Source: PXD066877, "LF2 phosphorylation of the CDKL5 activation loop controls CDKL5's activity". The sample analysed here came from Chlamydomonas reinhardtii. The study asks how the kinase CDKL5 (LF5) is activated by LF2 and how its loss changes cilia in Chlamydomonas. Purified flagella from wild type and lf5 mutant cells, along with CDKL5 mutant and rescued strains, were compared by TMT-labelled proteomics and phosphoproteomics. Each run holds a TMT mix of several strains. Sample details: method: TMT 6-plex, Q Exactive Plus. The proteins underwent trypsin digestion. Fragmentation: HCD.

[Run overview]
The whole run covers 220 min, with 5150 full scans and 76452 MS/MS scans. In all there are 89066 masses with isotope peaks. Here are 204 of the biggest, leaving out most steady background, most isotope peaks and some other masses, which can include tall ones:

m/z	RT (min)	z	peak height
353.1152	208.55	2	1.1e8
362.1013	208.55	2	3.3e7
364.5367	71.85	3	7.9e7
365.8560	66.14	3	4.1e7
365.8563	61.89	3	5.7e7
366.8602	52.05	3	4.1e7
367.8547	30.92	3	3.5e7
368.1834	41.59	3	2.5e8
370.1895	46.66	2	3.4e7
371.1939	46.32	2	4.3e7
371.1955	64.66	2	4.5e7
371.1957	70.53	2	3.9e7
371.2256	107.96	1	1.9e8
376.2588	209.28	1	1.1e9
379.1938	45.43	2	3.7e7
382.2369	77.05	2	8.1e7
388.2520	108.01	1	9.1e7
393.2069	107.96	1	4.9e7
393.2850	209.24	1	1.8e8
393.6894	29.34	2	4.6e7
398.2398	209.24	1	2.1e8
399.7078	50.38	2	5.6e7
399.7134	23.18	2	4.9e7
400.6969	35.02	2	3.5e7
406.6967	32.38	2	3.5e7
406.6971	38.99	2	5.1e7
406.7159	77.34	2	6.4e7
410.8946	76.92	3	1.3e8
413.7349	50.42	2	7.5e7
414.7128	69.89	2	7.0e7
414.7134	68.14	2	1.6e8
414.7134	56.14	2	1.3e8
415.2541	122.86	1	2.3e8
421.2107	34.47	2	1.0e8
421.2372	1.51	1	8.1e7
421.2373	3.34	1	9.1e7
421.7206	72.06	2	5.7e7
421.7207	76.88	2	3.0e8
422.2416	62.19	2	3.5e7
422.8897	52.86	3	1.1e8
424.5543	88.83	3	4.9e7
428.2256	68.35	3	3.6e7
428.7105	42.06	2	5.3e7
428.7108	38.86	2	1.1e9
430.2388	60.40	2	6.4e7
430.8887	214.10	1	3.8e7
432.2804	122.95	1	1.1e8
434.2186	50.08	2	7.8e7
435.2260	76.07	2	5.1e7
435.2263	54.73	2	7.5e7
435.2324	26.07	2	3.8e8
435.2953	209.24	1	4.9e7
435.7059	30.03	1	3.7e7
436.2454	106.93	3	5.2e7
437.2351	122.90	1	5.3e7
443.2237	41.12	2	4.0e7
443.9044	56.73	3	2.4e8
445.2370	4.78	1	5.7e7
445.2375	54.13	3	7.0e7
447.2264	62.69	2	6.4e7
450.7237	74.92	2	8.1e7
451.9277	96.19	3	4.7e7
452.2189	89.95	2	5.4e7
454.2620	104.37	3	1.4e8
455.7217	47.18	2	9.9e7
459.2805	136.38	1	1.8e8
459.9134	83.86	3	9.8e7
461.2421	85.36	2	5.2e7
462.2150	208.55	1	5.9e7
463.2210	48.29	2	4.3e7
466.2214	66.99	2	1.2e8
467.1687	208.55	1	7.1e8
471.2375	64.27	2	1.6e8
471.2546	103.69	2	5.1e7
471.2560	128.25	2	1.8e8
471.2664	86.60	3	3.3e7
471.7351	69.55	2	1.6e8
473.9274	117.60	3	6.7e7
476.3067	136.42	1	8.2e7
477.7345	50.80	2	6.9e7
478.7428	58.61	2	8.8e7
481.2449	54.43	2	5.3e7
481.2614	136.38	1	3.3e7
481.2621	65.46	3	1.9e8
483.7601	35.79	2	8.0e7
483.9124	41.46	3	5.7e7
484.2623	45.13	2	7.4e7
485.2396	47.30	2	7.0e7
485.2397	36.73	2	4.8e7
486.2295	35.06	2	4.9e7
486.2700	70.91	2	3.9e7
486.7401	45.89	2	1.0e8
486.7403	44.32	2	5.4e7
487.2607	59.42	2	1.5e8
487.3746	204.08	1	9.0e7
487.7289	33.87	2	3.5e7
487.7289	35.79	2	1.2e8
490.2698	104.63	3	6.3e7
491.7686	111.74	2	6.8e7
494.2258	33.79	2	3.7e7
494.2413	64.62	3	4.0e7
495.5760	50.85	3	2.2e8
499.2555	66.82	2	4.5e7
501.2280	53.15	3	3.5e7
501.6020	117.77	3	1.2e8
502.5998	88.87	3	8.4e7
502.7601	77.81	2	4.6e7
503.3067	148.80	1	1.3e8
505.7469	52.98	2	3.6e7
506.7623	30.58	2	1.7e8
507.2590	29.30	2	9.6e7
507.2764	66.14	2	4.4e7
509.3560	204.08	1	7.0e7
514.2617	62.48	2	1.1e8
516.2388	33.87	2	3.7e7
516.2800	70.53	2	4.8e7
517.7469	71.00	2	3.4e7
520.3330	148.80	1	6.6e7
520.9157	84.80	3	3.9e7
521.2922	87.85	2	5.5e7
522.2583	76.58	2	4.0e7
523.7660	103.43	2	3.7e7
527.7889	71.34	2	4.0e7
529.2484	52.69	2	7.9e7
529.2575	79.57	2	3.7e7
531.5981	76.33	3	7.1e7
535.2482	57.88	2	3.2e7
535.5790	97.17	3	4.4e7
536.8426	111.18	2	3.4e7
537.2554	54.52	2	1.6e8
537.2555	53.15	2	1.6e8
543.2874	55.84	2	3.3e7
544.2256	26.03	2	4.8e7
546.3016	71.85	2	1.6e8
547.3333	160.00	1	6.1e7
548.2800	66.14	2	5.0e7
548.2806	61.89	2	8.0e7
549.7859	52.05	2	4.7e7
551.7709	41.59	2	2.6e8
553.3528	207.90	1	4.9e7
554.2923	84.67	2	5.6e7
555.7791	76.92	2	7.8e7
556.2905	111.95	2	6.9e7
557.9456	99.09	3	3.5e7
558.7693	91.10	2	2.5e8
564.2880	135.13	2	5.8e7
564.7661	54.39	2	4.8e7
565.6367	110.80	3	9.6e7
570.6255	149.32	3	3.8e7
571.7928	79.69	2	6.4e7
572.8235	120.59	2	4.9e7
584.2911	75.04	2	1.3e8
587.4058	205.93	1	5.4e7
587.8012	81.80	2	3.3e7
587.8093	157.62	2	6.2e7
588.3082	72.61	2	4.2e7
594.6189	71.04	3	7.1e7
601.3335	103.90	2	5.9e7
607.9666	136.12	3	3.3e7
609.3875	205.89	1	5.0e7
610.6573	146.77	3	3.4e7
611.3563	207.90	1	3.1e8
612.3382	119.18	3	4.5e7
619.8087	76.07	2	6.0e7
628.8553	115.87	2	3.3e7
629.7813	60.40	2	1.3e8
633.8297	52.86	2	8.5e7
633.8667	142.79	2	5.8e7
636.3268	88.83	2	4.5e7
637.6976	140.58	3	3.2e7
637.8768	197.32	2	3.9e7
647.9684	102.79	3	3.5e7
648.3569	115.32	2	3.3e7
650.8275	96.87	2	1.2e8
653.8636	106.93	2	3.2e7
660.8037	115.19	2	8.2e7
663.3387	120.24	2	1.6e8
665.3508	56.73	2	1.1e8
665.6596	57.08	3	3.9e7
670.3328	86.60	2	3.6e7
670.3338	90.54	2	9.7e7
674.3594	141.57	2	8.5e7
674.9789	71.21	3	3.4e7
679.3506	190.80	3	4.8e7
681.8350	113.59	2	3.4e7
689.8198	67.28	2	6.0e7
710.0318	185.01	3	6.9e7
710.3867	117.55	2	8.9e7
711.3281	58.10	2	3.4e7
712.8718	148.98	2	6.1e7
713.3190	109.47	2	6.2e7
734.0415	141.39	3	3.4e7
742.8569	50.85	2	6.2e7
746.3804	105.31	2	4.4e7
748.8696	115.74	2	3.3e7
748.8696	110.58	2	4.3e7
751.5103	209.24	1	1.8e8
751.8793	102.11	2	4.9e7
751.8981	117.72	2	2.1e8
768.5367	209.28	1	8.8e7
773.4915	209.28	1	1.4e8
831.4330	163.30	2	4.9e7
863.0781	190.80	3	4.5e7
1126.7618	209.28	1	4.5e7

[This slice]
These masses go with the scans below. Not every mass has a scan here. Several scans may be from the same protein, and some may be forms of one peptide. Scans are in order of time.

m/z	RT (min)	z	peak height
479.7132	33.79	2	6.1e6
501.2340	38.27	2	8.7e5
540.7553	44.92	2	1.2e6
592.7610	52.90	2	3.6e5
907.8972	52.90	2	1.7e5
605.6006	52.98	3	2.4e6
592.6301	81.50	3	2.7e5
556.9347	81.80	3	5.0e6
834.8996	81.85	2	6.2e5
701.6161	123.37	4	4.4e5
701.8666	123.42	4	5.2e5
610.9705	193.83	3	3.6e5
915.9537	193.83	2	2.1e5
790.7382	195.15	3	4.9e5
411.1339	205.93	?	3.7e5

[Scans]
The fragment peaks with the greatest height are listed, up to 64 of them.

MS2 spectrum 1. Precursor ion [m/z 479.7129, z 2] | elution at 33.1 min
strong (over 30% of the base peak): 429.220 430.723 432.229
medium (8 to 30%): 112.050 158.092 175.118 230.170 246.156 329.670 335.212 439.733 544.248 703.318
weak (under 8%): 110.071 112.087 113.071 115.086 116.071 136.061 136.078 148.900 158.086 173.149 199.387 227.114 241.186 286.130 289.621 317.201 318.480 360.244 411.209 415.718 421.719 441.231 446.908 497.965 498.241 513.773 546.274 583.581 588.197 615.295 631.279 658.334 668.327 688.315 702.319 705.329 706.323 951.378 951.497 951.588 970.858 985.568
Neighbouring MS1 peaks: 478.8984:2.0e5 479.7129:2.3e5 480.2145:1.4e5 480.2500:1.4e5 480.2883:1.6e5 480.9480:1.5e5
Leading candidate: [+229.1629]-SDGGS[+79.9663]AR 98%
Fragment ions: y1 175.118 | y2 246.156 | b1 317.201 | b2 432.229 | b4 546.274 | y1-NH3 158.092 | y5-H3PO4 429.220 | y6-H3PO4 544.248 | b5-H3PO4 615.295 | precursor-H3PO4^2+ 430.723 | imm(R-NH3) 112.087 | cleaved tag 230.170

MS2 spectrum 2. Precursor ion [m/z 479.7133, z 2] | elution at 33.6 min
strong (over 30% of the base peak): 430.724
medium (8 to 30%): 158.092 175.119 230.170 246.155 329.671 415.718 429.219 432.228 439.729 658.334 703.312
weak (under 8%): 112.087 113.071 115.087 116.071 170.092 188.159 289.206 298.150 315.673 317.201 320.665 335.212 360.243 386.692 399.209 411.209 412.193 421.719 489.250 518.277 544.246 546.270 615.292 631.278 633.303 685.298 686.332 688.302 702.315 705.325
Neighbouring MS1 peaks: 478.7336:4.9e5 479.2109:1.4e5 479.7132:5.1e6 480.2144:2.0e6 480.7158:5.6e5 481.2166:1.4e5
The same precursor as scan 1. Recurring here: that scan's b1, b2, b4, y1 and y2.
Leading candidate: [+229.1629]-SDGGS[+79.9663]AR 99%
Fragment ions: y1 175.119 | y2 246.155 | b1 317.201 | b2 432.228 | b3 489.250 | b4 546.270 | y1-NH3 158.092 | y5-H3PO4 429.219 | y6-H3PO4 544.246 | b5-H3PO4 615.292 | b6-H3PO4 686.332 | a1 289.206 | a4 518.277 | precursor-H3PO4^2+ 430.724 | imm(R-NH3) 112.087 | cleaved tag 230.170

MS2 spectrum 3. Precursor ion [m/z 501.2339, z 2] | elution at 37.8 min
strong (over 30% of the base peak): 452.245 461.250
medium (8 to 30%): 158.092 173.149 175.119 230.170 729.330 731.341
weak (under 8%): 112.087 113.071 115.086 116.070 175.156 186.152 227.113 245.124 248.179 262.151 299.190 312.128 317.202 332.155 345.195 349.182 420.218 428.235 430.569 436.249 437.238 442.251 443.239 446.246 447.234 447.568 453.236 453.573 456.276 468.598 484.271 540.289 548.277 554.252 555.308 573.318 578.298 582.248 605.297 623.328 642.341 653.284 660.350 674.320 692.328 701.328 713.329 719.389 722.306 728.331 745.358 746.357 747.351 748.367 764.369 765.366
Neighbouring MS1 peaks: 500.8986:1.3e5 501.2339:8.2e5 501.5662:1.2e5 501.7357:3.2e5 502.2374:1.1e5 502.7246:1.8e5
Leading candidate: [+229.1629]-S[+79.9663]GGAASSR 99%
Fragment ions: y1 175.119 | y2 262.151 | y3 349.182 | y4 420.218 | y6 548.277 | y7 605.297 | b4 582.248 | b5 653.284 | y1-NH3 158.092 | y2-NH3 245.124 | y3-NH3 332.155 | b4-H3PO4 484.271 | b5-H3PO4 555.308 | b6-H3PO4 642.341 | b6-H2O 722.306 | a4 554.252 | precursor-H3PO4^2+ 452.245 | imm(R-NH3) 112.087 | cleaved tag 230.170

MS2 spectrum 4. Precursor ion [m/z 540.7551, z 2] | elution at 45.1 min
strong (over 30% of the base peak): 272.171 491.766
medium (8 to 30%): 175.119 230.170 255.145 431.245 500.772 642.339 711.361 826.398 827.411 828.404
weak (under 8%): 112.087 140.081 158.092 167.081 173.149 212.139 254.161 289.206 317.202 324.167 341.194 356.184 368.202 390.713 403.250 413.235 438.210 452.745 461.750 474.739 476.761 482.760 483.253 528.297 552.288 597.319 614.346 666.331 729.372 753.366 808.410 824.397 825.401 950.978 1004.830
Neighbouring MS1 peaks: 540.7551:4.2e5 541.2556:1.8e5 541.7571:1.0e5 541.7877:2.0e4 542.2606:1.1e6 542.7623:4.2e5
Leading candidate: [+229.1629]-SNPNS[+79.9663]PR 99%
Fragment ions: y1 175.119 | y2 272.171 | b1 317.202 | b2 431.245 | b3 528.297 | b4 642.339 | y1-NH3 158.092 | y2-H2O 254.161 | y2-NH3 255.145 | y3-H3PO4 341.194 | y5-H3PO4 552.288 | y6-H3PO4 666.331 | b2-H2O 413.235 | b5-H3PO4 711.361 | b6-H3PO4 808.410 | a1 289.206 | a2 403.250 | a4 614.346 | precursor-H3PO4^2+ 491.766 | imm(R-NH3) 112.087 | cleaved tag 230.170

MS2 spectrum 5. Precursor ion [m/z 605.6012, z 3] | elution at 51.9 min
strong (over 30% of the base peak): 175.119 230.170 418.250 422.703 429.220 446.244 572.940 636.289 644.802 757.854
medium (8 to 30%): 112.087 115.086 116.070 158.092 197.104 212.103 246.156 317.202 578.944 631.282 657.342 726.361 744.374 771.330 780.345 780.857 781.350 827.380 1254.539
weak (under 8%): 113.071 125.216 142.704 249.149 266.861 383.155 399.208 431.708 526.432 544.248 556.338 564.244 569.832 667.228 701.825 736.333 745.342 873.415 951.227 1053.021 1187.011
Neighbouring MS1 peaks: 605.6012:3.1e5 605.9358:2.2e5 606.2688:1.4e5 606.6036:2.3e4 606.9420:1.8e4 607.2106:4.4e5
Relative to scan 2, this peptide measures about 856.37 Da heavier. Recurring here: that scan's b1, y1 and y2.
Leading candidate: [+229.1629]-SEPNSEGRSDGGS[+79.9663]AR 99%
Fragment ions: y1 175.119 | y2 246.156 | b1 317.202 | b2 446.244 | b4 657.342 | b5 744.374 | b6 873.415 | b10^2+ 644.802 | b12^2+ 701.825 | y1-NH3 158.092 | y5-H3PO4 429.220 | y6-H3PO4 544.248 | y7-H3PO4 631.282 | y9-H3PO4^2+ 422.703 | b5-H2O 726.361 | b10-NH3^2+ 636.289 | b13-H3PO4^2+ 736.333 | a2 418.250 | precursor-H3PO4^3+ 572.940 | PN internal 212.103 | imm(R-NH3) 112.087 | cleaved tag 230.170

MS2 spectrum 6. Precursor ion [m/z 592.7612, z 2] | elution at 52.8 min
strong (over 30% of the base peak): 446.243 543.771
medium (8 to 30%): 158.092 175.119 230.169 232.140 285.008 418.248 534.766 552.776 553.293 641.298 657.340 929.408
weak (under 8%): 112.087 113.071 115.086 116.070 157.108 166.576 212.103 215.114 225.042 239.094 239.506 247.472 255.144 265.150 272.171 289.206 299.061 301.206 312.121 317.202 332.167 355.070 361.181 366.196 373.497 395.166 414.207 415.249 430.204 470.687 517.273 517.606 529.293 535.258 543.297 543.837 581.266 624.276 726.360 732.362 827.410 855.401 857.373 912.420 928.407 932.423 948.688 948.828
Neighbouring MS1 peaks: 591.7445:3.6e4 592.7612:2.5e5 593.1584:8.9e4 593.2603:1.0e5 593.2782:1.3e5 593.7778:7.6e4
Against scan 5, this peptide measures about 630.27 Da lighter. The peaks in common include that scan's b1, b2, b4 and y1.
Leading candidate: [+229.1629]-SEPNS[+79.9663]EGR 99%
Fragment ions: y1 175.119 | y2 232.140 | y3 361.181 | b1 317.202 | b2 446.243 | b3 543.297 | b4 657.340 | y1-H2O 157.108 | y1-NH3 158.092 | y2-NH3 215.114 | y4-H3PO4 430.204 | y6-H3PO4 641.298 | b5-H3PO4 726.360 | b6-H3PO4 855.401 | b7-H3PO4 912.420 | a1 289.206 | a2 418.248 | precursor-H3PO4^2+ 543.771 | PN internal 212.103 | imm(R-NH3) 112.087 | cleaved tag 230.169

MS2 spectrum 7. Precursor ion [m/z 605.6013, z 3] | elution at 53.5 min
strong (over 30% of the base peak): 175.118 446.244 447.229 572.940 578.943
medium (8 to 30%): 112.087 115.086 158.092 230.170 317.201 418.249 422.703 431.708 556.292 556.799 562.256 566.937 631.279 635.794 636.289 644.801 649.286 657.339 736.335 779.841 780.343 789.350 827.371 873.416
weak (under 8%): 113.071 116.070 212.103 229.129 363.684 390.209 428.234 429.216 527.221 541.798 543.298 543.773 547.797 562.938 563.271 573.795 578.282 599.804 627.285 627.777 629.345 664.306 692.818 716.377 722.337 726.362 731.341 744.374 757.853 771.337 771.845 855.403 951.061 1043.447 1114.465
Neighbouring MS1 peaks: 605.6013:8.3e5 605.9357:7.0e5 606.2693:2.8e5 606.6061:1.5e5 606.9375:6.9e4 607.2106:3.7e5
The same precursor as scan 5, but 2 min later. A modification may sit on another residue here, which would move the fragments between the two sites. The peaks in common include scan 5's b1, b2, b4, b5, b6 and y1.
Leading candidate: [+229.1629]-SEPNSEGRS[+79.9663]DGGSAR 95%
Fragment ions: y1 175.118 | y4 390.209 | y5 447.229 | y6 562.256 | b1 317.201 | b2 446.244 | b3 543.298 | b4 657.339 | b5 744.374 | b6 873.416 | b8^2+ 543.773 | y1-NH3 158.092 | y2-NH3 229.129 | y5-H2O 429.216 | y7-H3PO4 631.279 | y9-H3PO4^2+ 422.703 | y13-H3PO4^2+ 636.289 | b2-H2O 428.234 | b5-H2O 726.362 | b6-H2O 855.403 | b9-H3PO4^2+ 578.282 | b10-H3PO4^2+ 635.794 | b11-H3PO4^2+ 664.306 | b12-H3PO4^2+ 692.818 | b13-H3PO4^2+ 736.335 | b14-H3PO4^2+ 771.845 | a2 418.249 | a4 629.345 | a5 716.377 | precursor-H3PO4^3+ 572.940 | PN internal 212.103 | imm(R-NH3) 112.087 | cleaved tag 230.170

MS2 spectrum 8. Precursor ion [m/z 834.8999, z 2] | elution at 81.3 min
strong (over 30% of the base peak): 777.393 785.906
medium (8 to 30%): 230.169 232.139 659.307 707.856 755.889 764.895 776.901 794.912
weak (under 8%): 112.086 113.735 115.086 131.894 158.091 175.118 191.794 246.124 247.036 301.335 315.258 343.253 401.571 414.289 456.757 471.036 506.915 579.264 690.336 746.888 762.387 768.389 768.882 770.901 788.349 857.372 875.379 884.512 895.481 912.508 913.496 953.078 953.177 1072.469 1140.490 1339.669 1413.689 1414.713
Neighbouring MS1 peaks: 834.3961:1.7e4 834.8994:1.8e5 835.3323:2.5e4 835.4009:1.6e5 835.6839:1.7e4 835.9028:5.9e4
Leading candidate: [+229.1629]-LAS[+79.9663]GRSEPNSEGR 80%; [+229.1629]-LASGRS[+79.9663]EPNSEGR 20%
The fragments leave the site open.
Fragment ions for the leading candidate: y1 175.118 | y2 232.139 | y6 659.307 | y7 788.349 | y8 875.379 | b1 343.253 | b2 414.289 | y1-NH3 158.091 | y8-H2O 857.372 | y11-H3PO4^2+ 579.264 | b7-H3PO4 912.508 | b7-H3PO4^2+ 456.757 | b11-H3PO4 1339.669 | a1 315.258 | precursor-H3PO4^2+ 785.906 | imm(R-NH3) 112.086 | cleaved tag 230.169

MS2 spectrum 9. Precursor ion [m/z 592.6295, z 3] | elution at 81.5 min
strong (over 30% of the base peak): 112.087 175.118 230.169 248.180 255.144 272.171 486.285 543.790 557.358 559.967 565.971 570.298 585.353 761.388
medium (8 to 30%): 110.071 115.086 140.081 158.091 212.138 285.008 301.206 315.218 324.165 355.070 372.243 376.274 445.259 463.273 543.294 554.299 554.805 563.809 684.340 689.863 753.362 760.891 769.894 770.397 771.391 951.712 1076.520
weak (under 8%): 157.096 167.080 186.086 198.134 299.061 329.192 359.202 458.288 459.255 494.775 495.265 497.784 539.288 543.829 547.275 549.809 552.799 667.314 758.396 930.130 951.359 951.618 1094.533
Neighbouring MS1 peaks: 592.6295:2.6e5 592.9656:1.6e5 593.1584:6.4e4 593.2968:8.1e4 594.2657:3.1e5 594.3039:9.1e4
Leading candidate: [+229.1629]-AANVPSRS[+79.9663]NPNSPR 98%
Fragment ions: y1 175.118 | y2 272.171 | y3 359.202 | y5 570.298 | y6 684.340 | b1 301.206 | b2 372.243 | b3 486.285 | b4 585.353 | b7^2+ 463.273 | y1-NH3 158.091 | y2-NH3 255.144 | y6-NH3 667.314 | y7-H3PO4 753.362 | y10-H3PO4^2+ 547.275 | b8-H3PO4^2+ 497.784 | b9-H3PO4^2+ 554.805 | a3 458.288 | a4 557.358 | precursor-H3PO4^3+ 559.967 | AN internal 186.086 | imm(R-NH3) 112.087 | cleaved tag 230.169

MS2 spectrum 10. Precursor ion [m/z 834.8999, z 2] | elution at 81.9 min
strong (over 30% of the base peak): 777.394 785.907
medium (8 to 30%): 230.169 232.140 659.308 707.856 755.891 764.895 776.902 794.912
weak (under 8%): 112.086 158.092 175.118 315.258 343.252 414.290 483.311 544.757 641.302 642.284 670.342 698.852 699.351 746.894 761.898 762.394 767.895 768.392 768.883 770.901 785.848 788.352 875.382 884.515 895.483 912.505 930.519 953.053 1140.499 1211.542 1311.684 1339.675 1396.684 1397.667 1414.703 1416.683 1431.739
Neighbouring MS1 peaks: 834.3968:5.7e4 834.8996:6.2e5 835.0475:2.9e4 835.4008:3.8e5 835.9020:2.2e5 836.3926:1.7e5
Leading candidate: [+229.1629]-LAS[+79.9663]GRSEPNSEGR 99%
Fragment ions: y1 175.118 | y2 232.140 | y6 659.308 | y7 788.352 | y8 875.382 | y10^2+ 544.757 | b1 343.252 | b2 414.290 | y1-NH3 158.092 | y6-H2O 641.302 | y6-NH3 642.284 | b3-H3PO4 483.311 | b7-H3PO4 912.505 | b11-H3PO4 1339.675 | b11-H3PO4^2+ 670.342 | b12-H3PO4 1396.684 | b12-H3PO4^2+ 698.852 | a1 315.258 | precursor-H3PO4^2+ 785.907 | imm(R-NH3) 112.086 | cleaved tag 230.169 | b12-H3PO4^2+ 13C 699.351

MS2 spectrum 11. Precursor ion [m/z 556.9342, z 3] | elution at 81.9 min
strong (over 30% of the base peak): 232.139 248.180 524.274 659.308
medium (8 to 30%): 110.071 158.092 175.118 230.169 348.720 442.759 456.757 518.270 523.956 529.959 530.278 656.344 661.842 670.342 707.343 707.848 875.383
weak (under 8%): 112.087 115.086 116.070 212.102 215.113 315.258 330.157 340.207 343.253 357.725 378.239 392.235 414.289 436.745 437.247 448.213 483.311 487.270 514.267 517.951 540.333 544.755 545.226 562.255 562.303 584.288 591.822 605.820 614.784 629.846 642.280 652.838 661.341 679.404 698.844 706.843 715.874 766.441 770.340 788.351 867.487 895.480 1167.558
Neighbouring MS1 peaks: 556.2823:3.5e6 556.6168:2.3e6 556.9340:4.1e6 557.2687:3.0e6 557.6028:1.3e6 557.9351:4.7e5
Same neutral mass as scan 10, in a different charge state and at about the same time. The peaks in common include that scan's b1, b2, y1, y2, y6, y7, y8 and y10^2+.
Leading candidate: [+229.1629]-LAS[+79.9663]GRSEPNSEGR 99%
Fragment ions: y1 175.118 | y2 232.139 | y4 448.213 | y5 562.255 | y6 659.308 | y6^2+ 330.157 | y7 788.351 | y8 875.383 | y10^2+ 544.755 | b1 343.253 | b2 414.289 | y1-NH3 158.092 | y2-NH3 215.113 | y5-NH3 545.226 | y6-NH3 642.280 | y7-H2O 770.340 | y12-H3PO4^2+ 614.784 | b3-H3PO4 483.311 | b4-H3PO4 540.333 | b5-H3PO4^2+ 348.720 | b6-H3PO4^2+ 392.235 | b7-H3PO4^2+ 456.757 | b9-H3PO4^2+ 562.303 | b10-H3PO4^2+ 605.820 | b11-H3PO4^2+ 670.342 | a1 315.258 | precursor-H3PO4^3+ 524.274 | PN internal 212.102 | imm(R-NH3) 112.087 | cleaved tag 230.169

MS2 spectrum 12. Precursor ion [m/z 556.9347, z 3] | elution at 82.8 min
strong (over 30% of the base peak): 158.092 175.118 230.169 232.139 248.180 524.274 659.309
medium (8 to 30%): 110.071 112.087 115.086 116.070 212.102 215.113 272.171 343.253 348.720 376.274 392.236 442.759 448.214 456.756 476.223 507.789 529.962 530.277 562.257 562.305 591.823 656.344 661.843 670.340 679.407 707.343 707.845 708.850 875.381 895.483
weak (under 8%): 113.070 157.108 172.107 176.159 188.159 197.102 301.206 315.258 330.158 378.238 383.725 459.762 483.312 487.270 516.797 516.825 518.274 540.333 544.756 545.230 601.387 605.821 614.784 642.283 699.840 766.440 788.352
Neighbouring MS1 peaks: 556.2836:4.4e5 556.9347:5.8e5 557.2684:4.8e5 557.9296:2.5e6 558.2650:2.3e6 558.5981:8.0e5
Same precursor as scan 11. Recurring here: scan 11's y2, y4, y5, y6, y6^2+, y7, y8 and y10^2+.
Leading candidate: [+229.1629]-LAS[+79.9663]GRSEPNSEGR 99%
Fragment ions: y1 175.118 | y2 232.139 | y4 448.214 | y5 562.257 | y6 659.309 | y6^2+ 330.158 | y7 788.352 | y8 875.381 | y10^2+ 544.756 | b1 343.253 | y1-H2O 157.108 | y1-NH3 158.092 | y2-NH3 215.113 | y5-NH3 545.230 | y6-NH3 642.283 | y12-H3PO4^2+ 614.784 | b3-H3PO4 483.312 | b4-H3PO4 540.333 | b5-H3PO4^2+ 348.720 | b6-H3PO4^2+ 392.236 | b7-H3PO4^2+ 456.756 | b9-H3PO4^2+ 562.305 | b10-H3PO4^2+ 605.821 | b11-H3PO4^2+ 670.340 | a1 315.258 | precursor-H3PO4^3+ 524.274 | PN internal 212.102 | imm(R-NH3) 112.087 | cleaved tag 230.169

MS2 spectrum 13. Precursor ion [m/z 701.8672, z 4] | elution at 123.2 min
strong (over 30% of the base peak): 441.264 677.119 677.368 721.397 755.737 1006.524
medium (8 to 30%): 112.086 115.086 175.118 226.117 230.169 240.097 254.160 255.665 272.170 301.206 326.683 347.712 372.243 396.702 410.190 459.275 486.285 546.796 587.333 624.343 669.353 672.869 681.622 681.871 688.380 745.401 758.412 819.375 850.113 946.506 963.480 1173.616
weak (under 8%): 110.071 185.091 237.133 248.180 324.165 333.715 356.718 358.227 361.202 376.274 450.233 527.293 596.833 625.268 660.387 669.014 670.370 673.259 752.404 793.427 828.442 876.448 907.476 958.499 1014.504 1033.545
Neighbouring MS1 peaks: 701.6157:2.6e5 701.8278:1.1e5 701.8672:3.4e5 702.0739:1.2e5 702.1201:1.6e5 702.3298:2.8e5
Leading candidate: [+229.1629]-AAS[+79.9663]PRPTASAAPSRPLSAATTAASQR isolated at M+1 90%
Fragment ions: y1 175.118 | y9 876.448 | y10 963.480 | y12 1173.616 | y17^2+ 828.442 | y19^2+ 907.476 | y21^2+ 1006.524 | y23^3+ 755.737 | b1 301.206 | b2 372.243 | b5^2+ 396.702 | b3-H3PO4 441.264 | b5-H3PO4^2+ 347.712 | b11-H3PO4^2+ 596.833 | precursor-H3PO4^4+ 677.119 | PS internal 185.091 | PR internal 254.160 | imm(R-NH3) 112.086 | cleaved tag 230.169 | precursor-H3PO4^4+ 13C 677.368

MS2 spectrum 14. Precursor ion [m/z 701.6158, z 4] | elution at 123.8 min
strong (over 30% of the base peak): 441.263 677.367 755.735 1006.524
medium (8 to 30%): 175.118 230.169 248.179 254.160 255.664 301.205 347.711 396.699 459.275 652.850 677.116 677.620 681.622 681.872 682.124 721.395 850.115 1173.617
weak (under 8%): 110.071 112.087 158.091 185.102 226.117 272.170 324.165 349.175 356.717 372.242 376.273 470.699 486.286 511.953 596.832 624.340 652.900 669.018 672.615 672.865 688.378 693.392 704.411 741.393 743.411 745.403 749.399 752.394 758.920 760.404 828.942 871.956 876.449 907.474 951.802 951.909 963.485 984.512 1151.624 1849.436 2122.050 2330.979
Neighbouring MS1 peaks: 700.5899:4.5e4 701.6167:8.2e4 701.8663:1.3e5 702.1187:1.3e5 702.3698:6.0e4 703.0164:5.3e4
Leading candidate: [+229.1629]-AAS[+79.9663]PRPTASAAPSRPLSAATTAASQR 90%
Fragment ions: y1 175.118 | y9 876.449 | y10 963.485 | y12 1173.617 | y18^2+ 871.956 | y19^2+ 907.474 | y21^2+ 1006.524 | y23^3+ 755.735 | b1 301.205 | b2 372.242 | b5^2+ 396.699 | y1-NH3 158.091 | b3-H3PO4 441.263 | b5-H3PO4^2+ 347.711 | b11-H3PO4^2+ 596.832 | precursor-H3PO4^4+ 677.116 | PR internal 254.160 | imm(R-NH3) 112.087 | cleaved tag 230.169 | precursor-H3PO4^4+ 13C 677.367 | precursor-H3PO4^4+ 13C2 677.620

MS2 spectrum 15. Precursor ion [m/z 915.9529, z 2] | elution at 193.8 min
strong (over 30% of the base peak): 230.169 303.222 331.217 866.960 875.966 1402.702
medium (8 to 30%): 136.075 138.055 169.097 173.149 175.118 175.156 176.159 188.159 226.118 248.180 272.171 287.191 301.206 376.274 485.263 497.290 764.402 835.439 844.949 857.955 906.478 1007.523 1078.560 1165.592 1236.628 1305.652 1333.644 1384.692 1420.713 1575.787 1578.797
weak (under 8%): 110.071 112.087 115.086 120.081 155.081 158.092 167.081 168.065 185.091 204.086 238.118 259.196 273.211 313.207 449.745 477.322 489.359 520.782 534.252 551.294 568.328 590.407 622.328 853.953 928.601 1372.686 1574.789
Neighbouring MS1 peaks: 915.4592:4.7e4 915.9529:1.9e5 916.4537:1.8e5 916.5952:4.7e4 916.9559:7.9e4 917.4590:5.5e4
Leading candidate: [+229.1629]-TPS[+79.9663]ASATAAAAAAFASR 90%; [+229.1629]-T[+79.9663]PSASATAAAAAAFASR 5%
The fragments leave the site open.
Fragment ions for the leading candidate: y1 175.118 | y5 551.294 | y6 622.328 | y8 764.402 | y9 835.439 | y10 906.478 | y11 1007.523 | y12 1078.560 | y13 1165.592 | y14 1236.628 | b1 331.217 | y1-NH3 158.092 | y15-H3PO4 1305.652 | y16-H3PO4 1402.702 | b3-H3PO4 497.290 | b4-H3PO4 568.328 | a1 303.222 | precursor-H3PO4^2+ 866.960 | imm(R-NH3) 112.087 | imm(F) 120.081 | cleaved tag 230.169

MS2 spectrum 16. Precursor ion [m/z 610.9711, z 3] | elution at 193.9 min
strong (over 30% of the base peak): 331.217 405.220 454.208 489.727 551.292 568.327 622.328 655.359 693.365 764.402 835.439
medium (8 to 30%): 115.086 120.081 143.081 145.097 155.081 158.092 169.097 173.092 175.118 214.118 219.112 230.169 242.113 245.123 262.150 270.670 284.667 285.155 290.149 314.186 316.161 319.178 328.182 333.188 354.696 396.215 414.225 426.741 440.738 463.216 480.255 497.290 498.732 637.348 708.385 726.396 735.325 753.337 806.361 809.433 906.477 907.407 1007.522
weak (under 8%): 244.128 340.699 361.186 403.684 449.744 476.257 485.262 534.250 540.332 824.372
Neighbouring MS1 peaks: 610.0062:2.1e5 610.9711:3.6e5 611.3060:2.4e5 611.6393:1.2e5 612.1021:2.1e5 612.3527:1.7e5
Same neutral mass as scan 15, in a different charge state and at about the same time. The peaks in common include that scan's b1, y1, y5, y6, y8, y9, y10 and y11.
Leading candidate: [+229.1629]-TPS[+79.9663]ASATAAAAAAFASR 95%
Fragment ions: y1 175.118 | y2 262.150 | y3 333.188 | y4 480.255 | y5 551.292 | y6 622.328 | y7 693.365 | y8 764.402 | y9 835.439 | y10 906.477 | y11 1007.522 | b1 331.217 | b5 753.337 | b6 824.372 | y1-NH3 158.092 | y2-NH3 245.123 | y3-NH3 316.161 | b3-H3PO4 497.290 | b4-H3PO4 568.327 | b5-H3PO4 655.359 | b5-H2O 735.325 | b6-H3PO4 726.396 | b6-H2O 806.361 | b7-H2O 907.407 | AA-CO internal 115.086 | AA internal 143.081 | AT-CO internal 145.097 | AT-H2O internal 155.081 | AT internal 173.092 | AAA internal 214.118 | AF internal 219.112 | ATA internal 244.128 | AAAA internal 285.155 | AAF internal 290.149 | AAAF internal 361.186 | imm(F) 120.081 | cleaved tag 230.169

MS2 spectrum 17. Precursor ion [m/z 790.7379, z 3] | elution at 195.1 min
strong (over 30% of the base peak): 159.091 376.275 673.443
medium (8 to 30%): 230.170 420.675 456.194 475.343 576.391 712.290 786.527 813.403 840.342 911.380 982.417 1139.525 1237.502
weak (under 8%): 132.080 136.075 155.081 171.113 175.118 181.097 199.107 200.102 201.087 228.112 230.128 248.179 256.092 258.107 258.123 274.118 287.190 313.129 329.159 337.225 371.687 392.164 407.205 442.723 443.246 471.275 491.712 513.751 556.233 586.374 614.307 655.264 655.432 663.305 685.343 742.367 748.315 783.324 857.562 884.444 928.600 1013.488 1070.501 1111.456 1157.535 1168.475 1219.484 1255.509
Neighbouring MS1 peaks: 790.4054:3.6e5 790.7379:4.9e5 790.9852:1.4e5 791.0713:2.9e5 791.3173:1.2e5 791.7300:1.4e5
Leading candidate: [+229.1629]-GSS[+79.9663]GGGAGAAEGSWAALPTVK[+229.1629] isolated at M+1 55%; [+229.1629]-GS[+79.9663]SGGGAGAAEGSWAALPTVK[+229.1629] isolated at M+1 45%
The fragments leave the site open.
Fragment ions for the leading candidate: y1 376.275 | y2 475.343 | y3 576.391 | y4 673.443 | y4^2+ 337.225 | y5 786.527 | y6 857.562 | y7 928.600 | b1 287.190 | b5 655.264 | b6 712.290 | b7 783.324 | b8 840.342 | b9 911.380 | b10 982.417 | b11 1111.456 | b12 1168.475 | b13 1255.509 | y4-H2O 655.432 | b3-H3PO4 443.246 | b6-H3PO4 614.307 | b7-H3PO4 685.343 | b8-H3PO4 742.367 | b9-H3PO4 813.403 | b10-H3PO4 884.444 | b11-H3PO4 1013.488 | b12-H3PO4 1070.501 | b13-H3PO4 1157.535 | b13-H2O 1237.502 | PT-CO internal 171.113 | PT-H2O internal 181.097 | PT internal 199.107 | AGA internal 200.102 | AE internal 201.087 | WA-CO internal 230.128 | AEG internal 258.107 | WA internal 258.123 | SW internal 274.118 | WAA internal 329.159 | imm(W) 159.091 | cleaved tag 230.170

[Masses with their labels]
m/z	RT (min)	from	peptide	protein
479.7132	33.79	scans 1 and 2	[+229.1629]-SDGGS[+79.9663]AR	Cilia- and flagella-associated protein 91 (A0A2K3DJU2)
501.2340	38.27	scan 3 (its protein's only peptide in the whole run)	[+229.1629]-S[+79.9663]GGAASSR	BRX domain-containing protein (A0A2K3CSJ2) (rests on one peptide)
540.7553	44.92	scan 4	[+229.1629]-SNPNS[+79.9663]PR	Uncharacterized protein (A0A2K3D1M4)
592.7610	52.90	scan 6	[+229.1629]-SEPNS[+79.9663]EGR	Cilia- and flagella-associated protein 91 (A0A2K3DJU2)
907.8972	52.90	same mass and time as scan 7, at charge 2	[+229.1629]-SEPNSEGRS[+79.9663]DGGSAR	Cilia- and flagella-associated protein 91 (A0A2K3DJU2)
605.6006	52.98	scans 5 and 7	[+229.1629]-SEPNSEGRSDGGS[+79.9663]AR	Cilia- and flagella-associated protein 91 (A0A2K3DJU2)
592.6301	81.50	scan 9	[+229.1629]-AANVPSRS[+79.9663]NPNSPR	Uncharacterized protein (A0A2K3D1M4)
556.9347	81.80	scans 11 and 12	[+229.1629]-LAS[+79.9663]GRSEPNSEGR	Cilia- and flagella-associated protein 91 (A0A2K3DJU2)
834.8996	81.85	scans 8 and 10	[+229.1629]-LAS[+79.9663]GRSEPNSEGR	Cilia- and flagella-associated protein 91 (A0A2K3DJU2)
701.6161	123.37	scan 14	[+229.1629]-AAS[+79.9663]PRPTASAAPSRPLSAATTAASQR	Uncharacterized protein (A0A2K3D1M4)
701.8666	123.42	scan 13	[+229.1629]-AAS[+79.9663]PRPTASAAPSRPLSAATTAASQR isolated at M+1	Uncharacterized protein (A0A2K3D1M4)
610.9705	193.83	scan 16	[+229.1629]-TPS[+79.9663]ASATAAAAAAFASR	Uncharacterized protein (A0A2K3D1M4)
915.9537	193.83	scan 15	[+229.1629]-TPS[+79.9663]ASATAAAAAAFASR (site uncertain)	Uncharacterized protein (A0A2K3D1M4)
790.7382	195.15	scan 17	[+229.1629]-GSS[+79.9663]GGGAGAAEGSWAALPTVK[+229.1629] isolated at M+1 (site uncertain)	Uncharacterized protein (A0A2K3D1M4)
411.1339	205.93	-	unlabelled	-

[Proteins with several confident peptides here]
- Scans 1, 2, 5, 6, 7, 8, 10, 11 and 12: 4 peptides of Cilia- and flagella-associated protein 91 (CHLRE_07g330700v5, A0A2K3DJU2). These scans cover residues 915-934 of its 1298 residues.
- Scans 4, 9, 13, 14, 15, 16 and 17: 5 peptides of Uncharacterized protein (CHLRE_12g483800v5, A0A2K3D1M4). These scans cover residues 1300-1325, 1526-1539, 1591-1611 and 1667-1683 of its 2528 residues.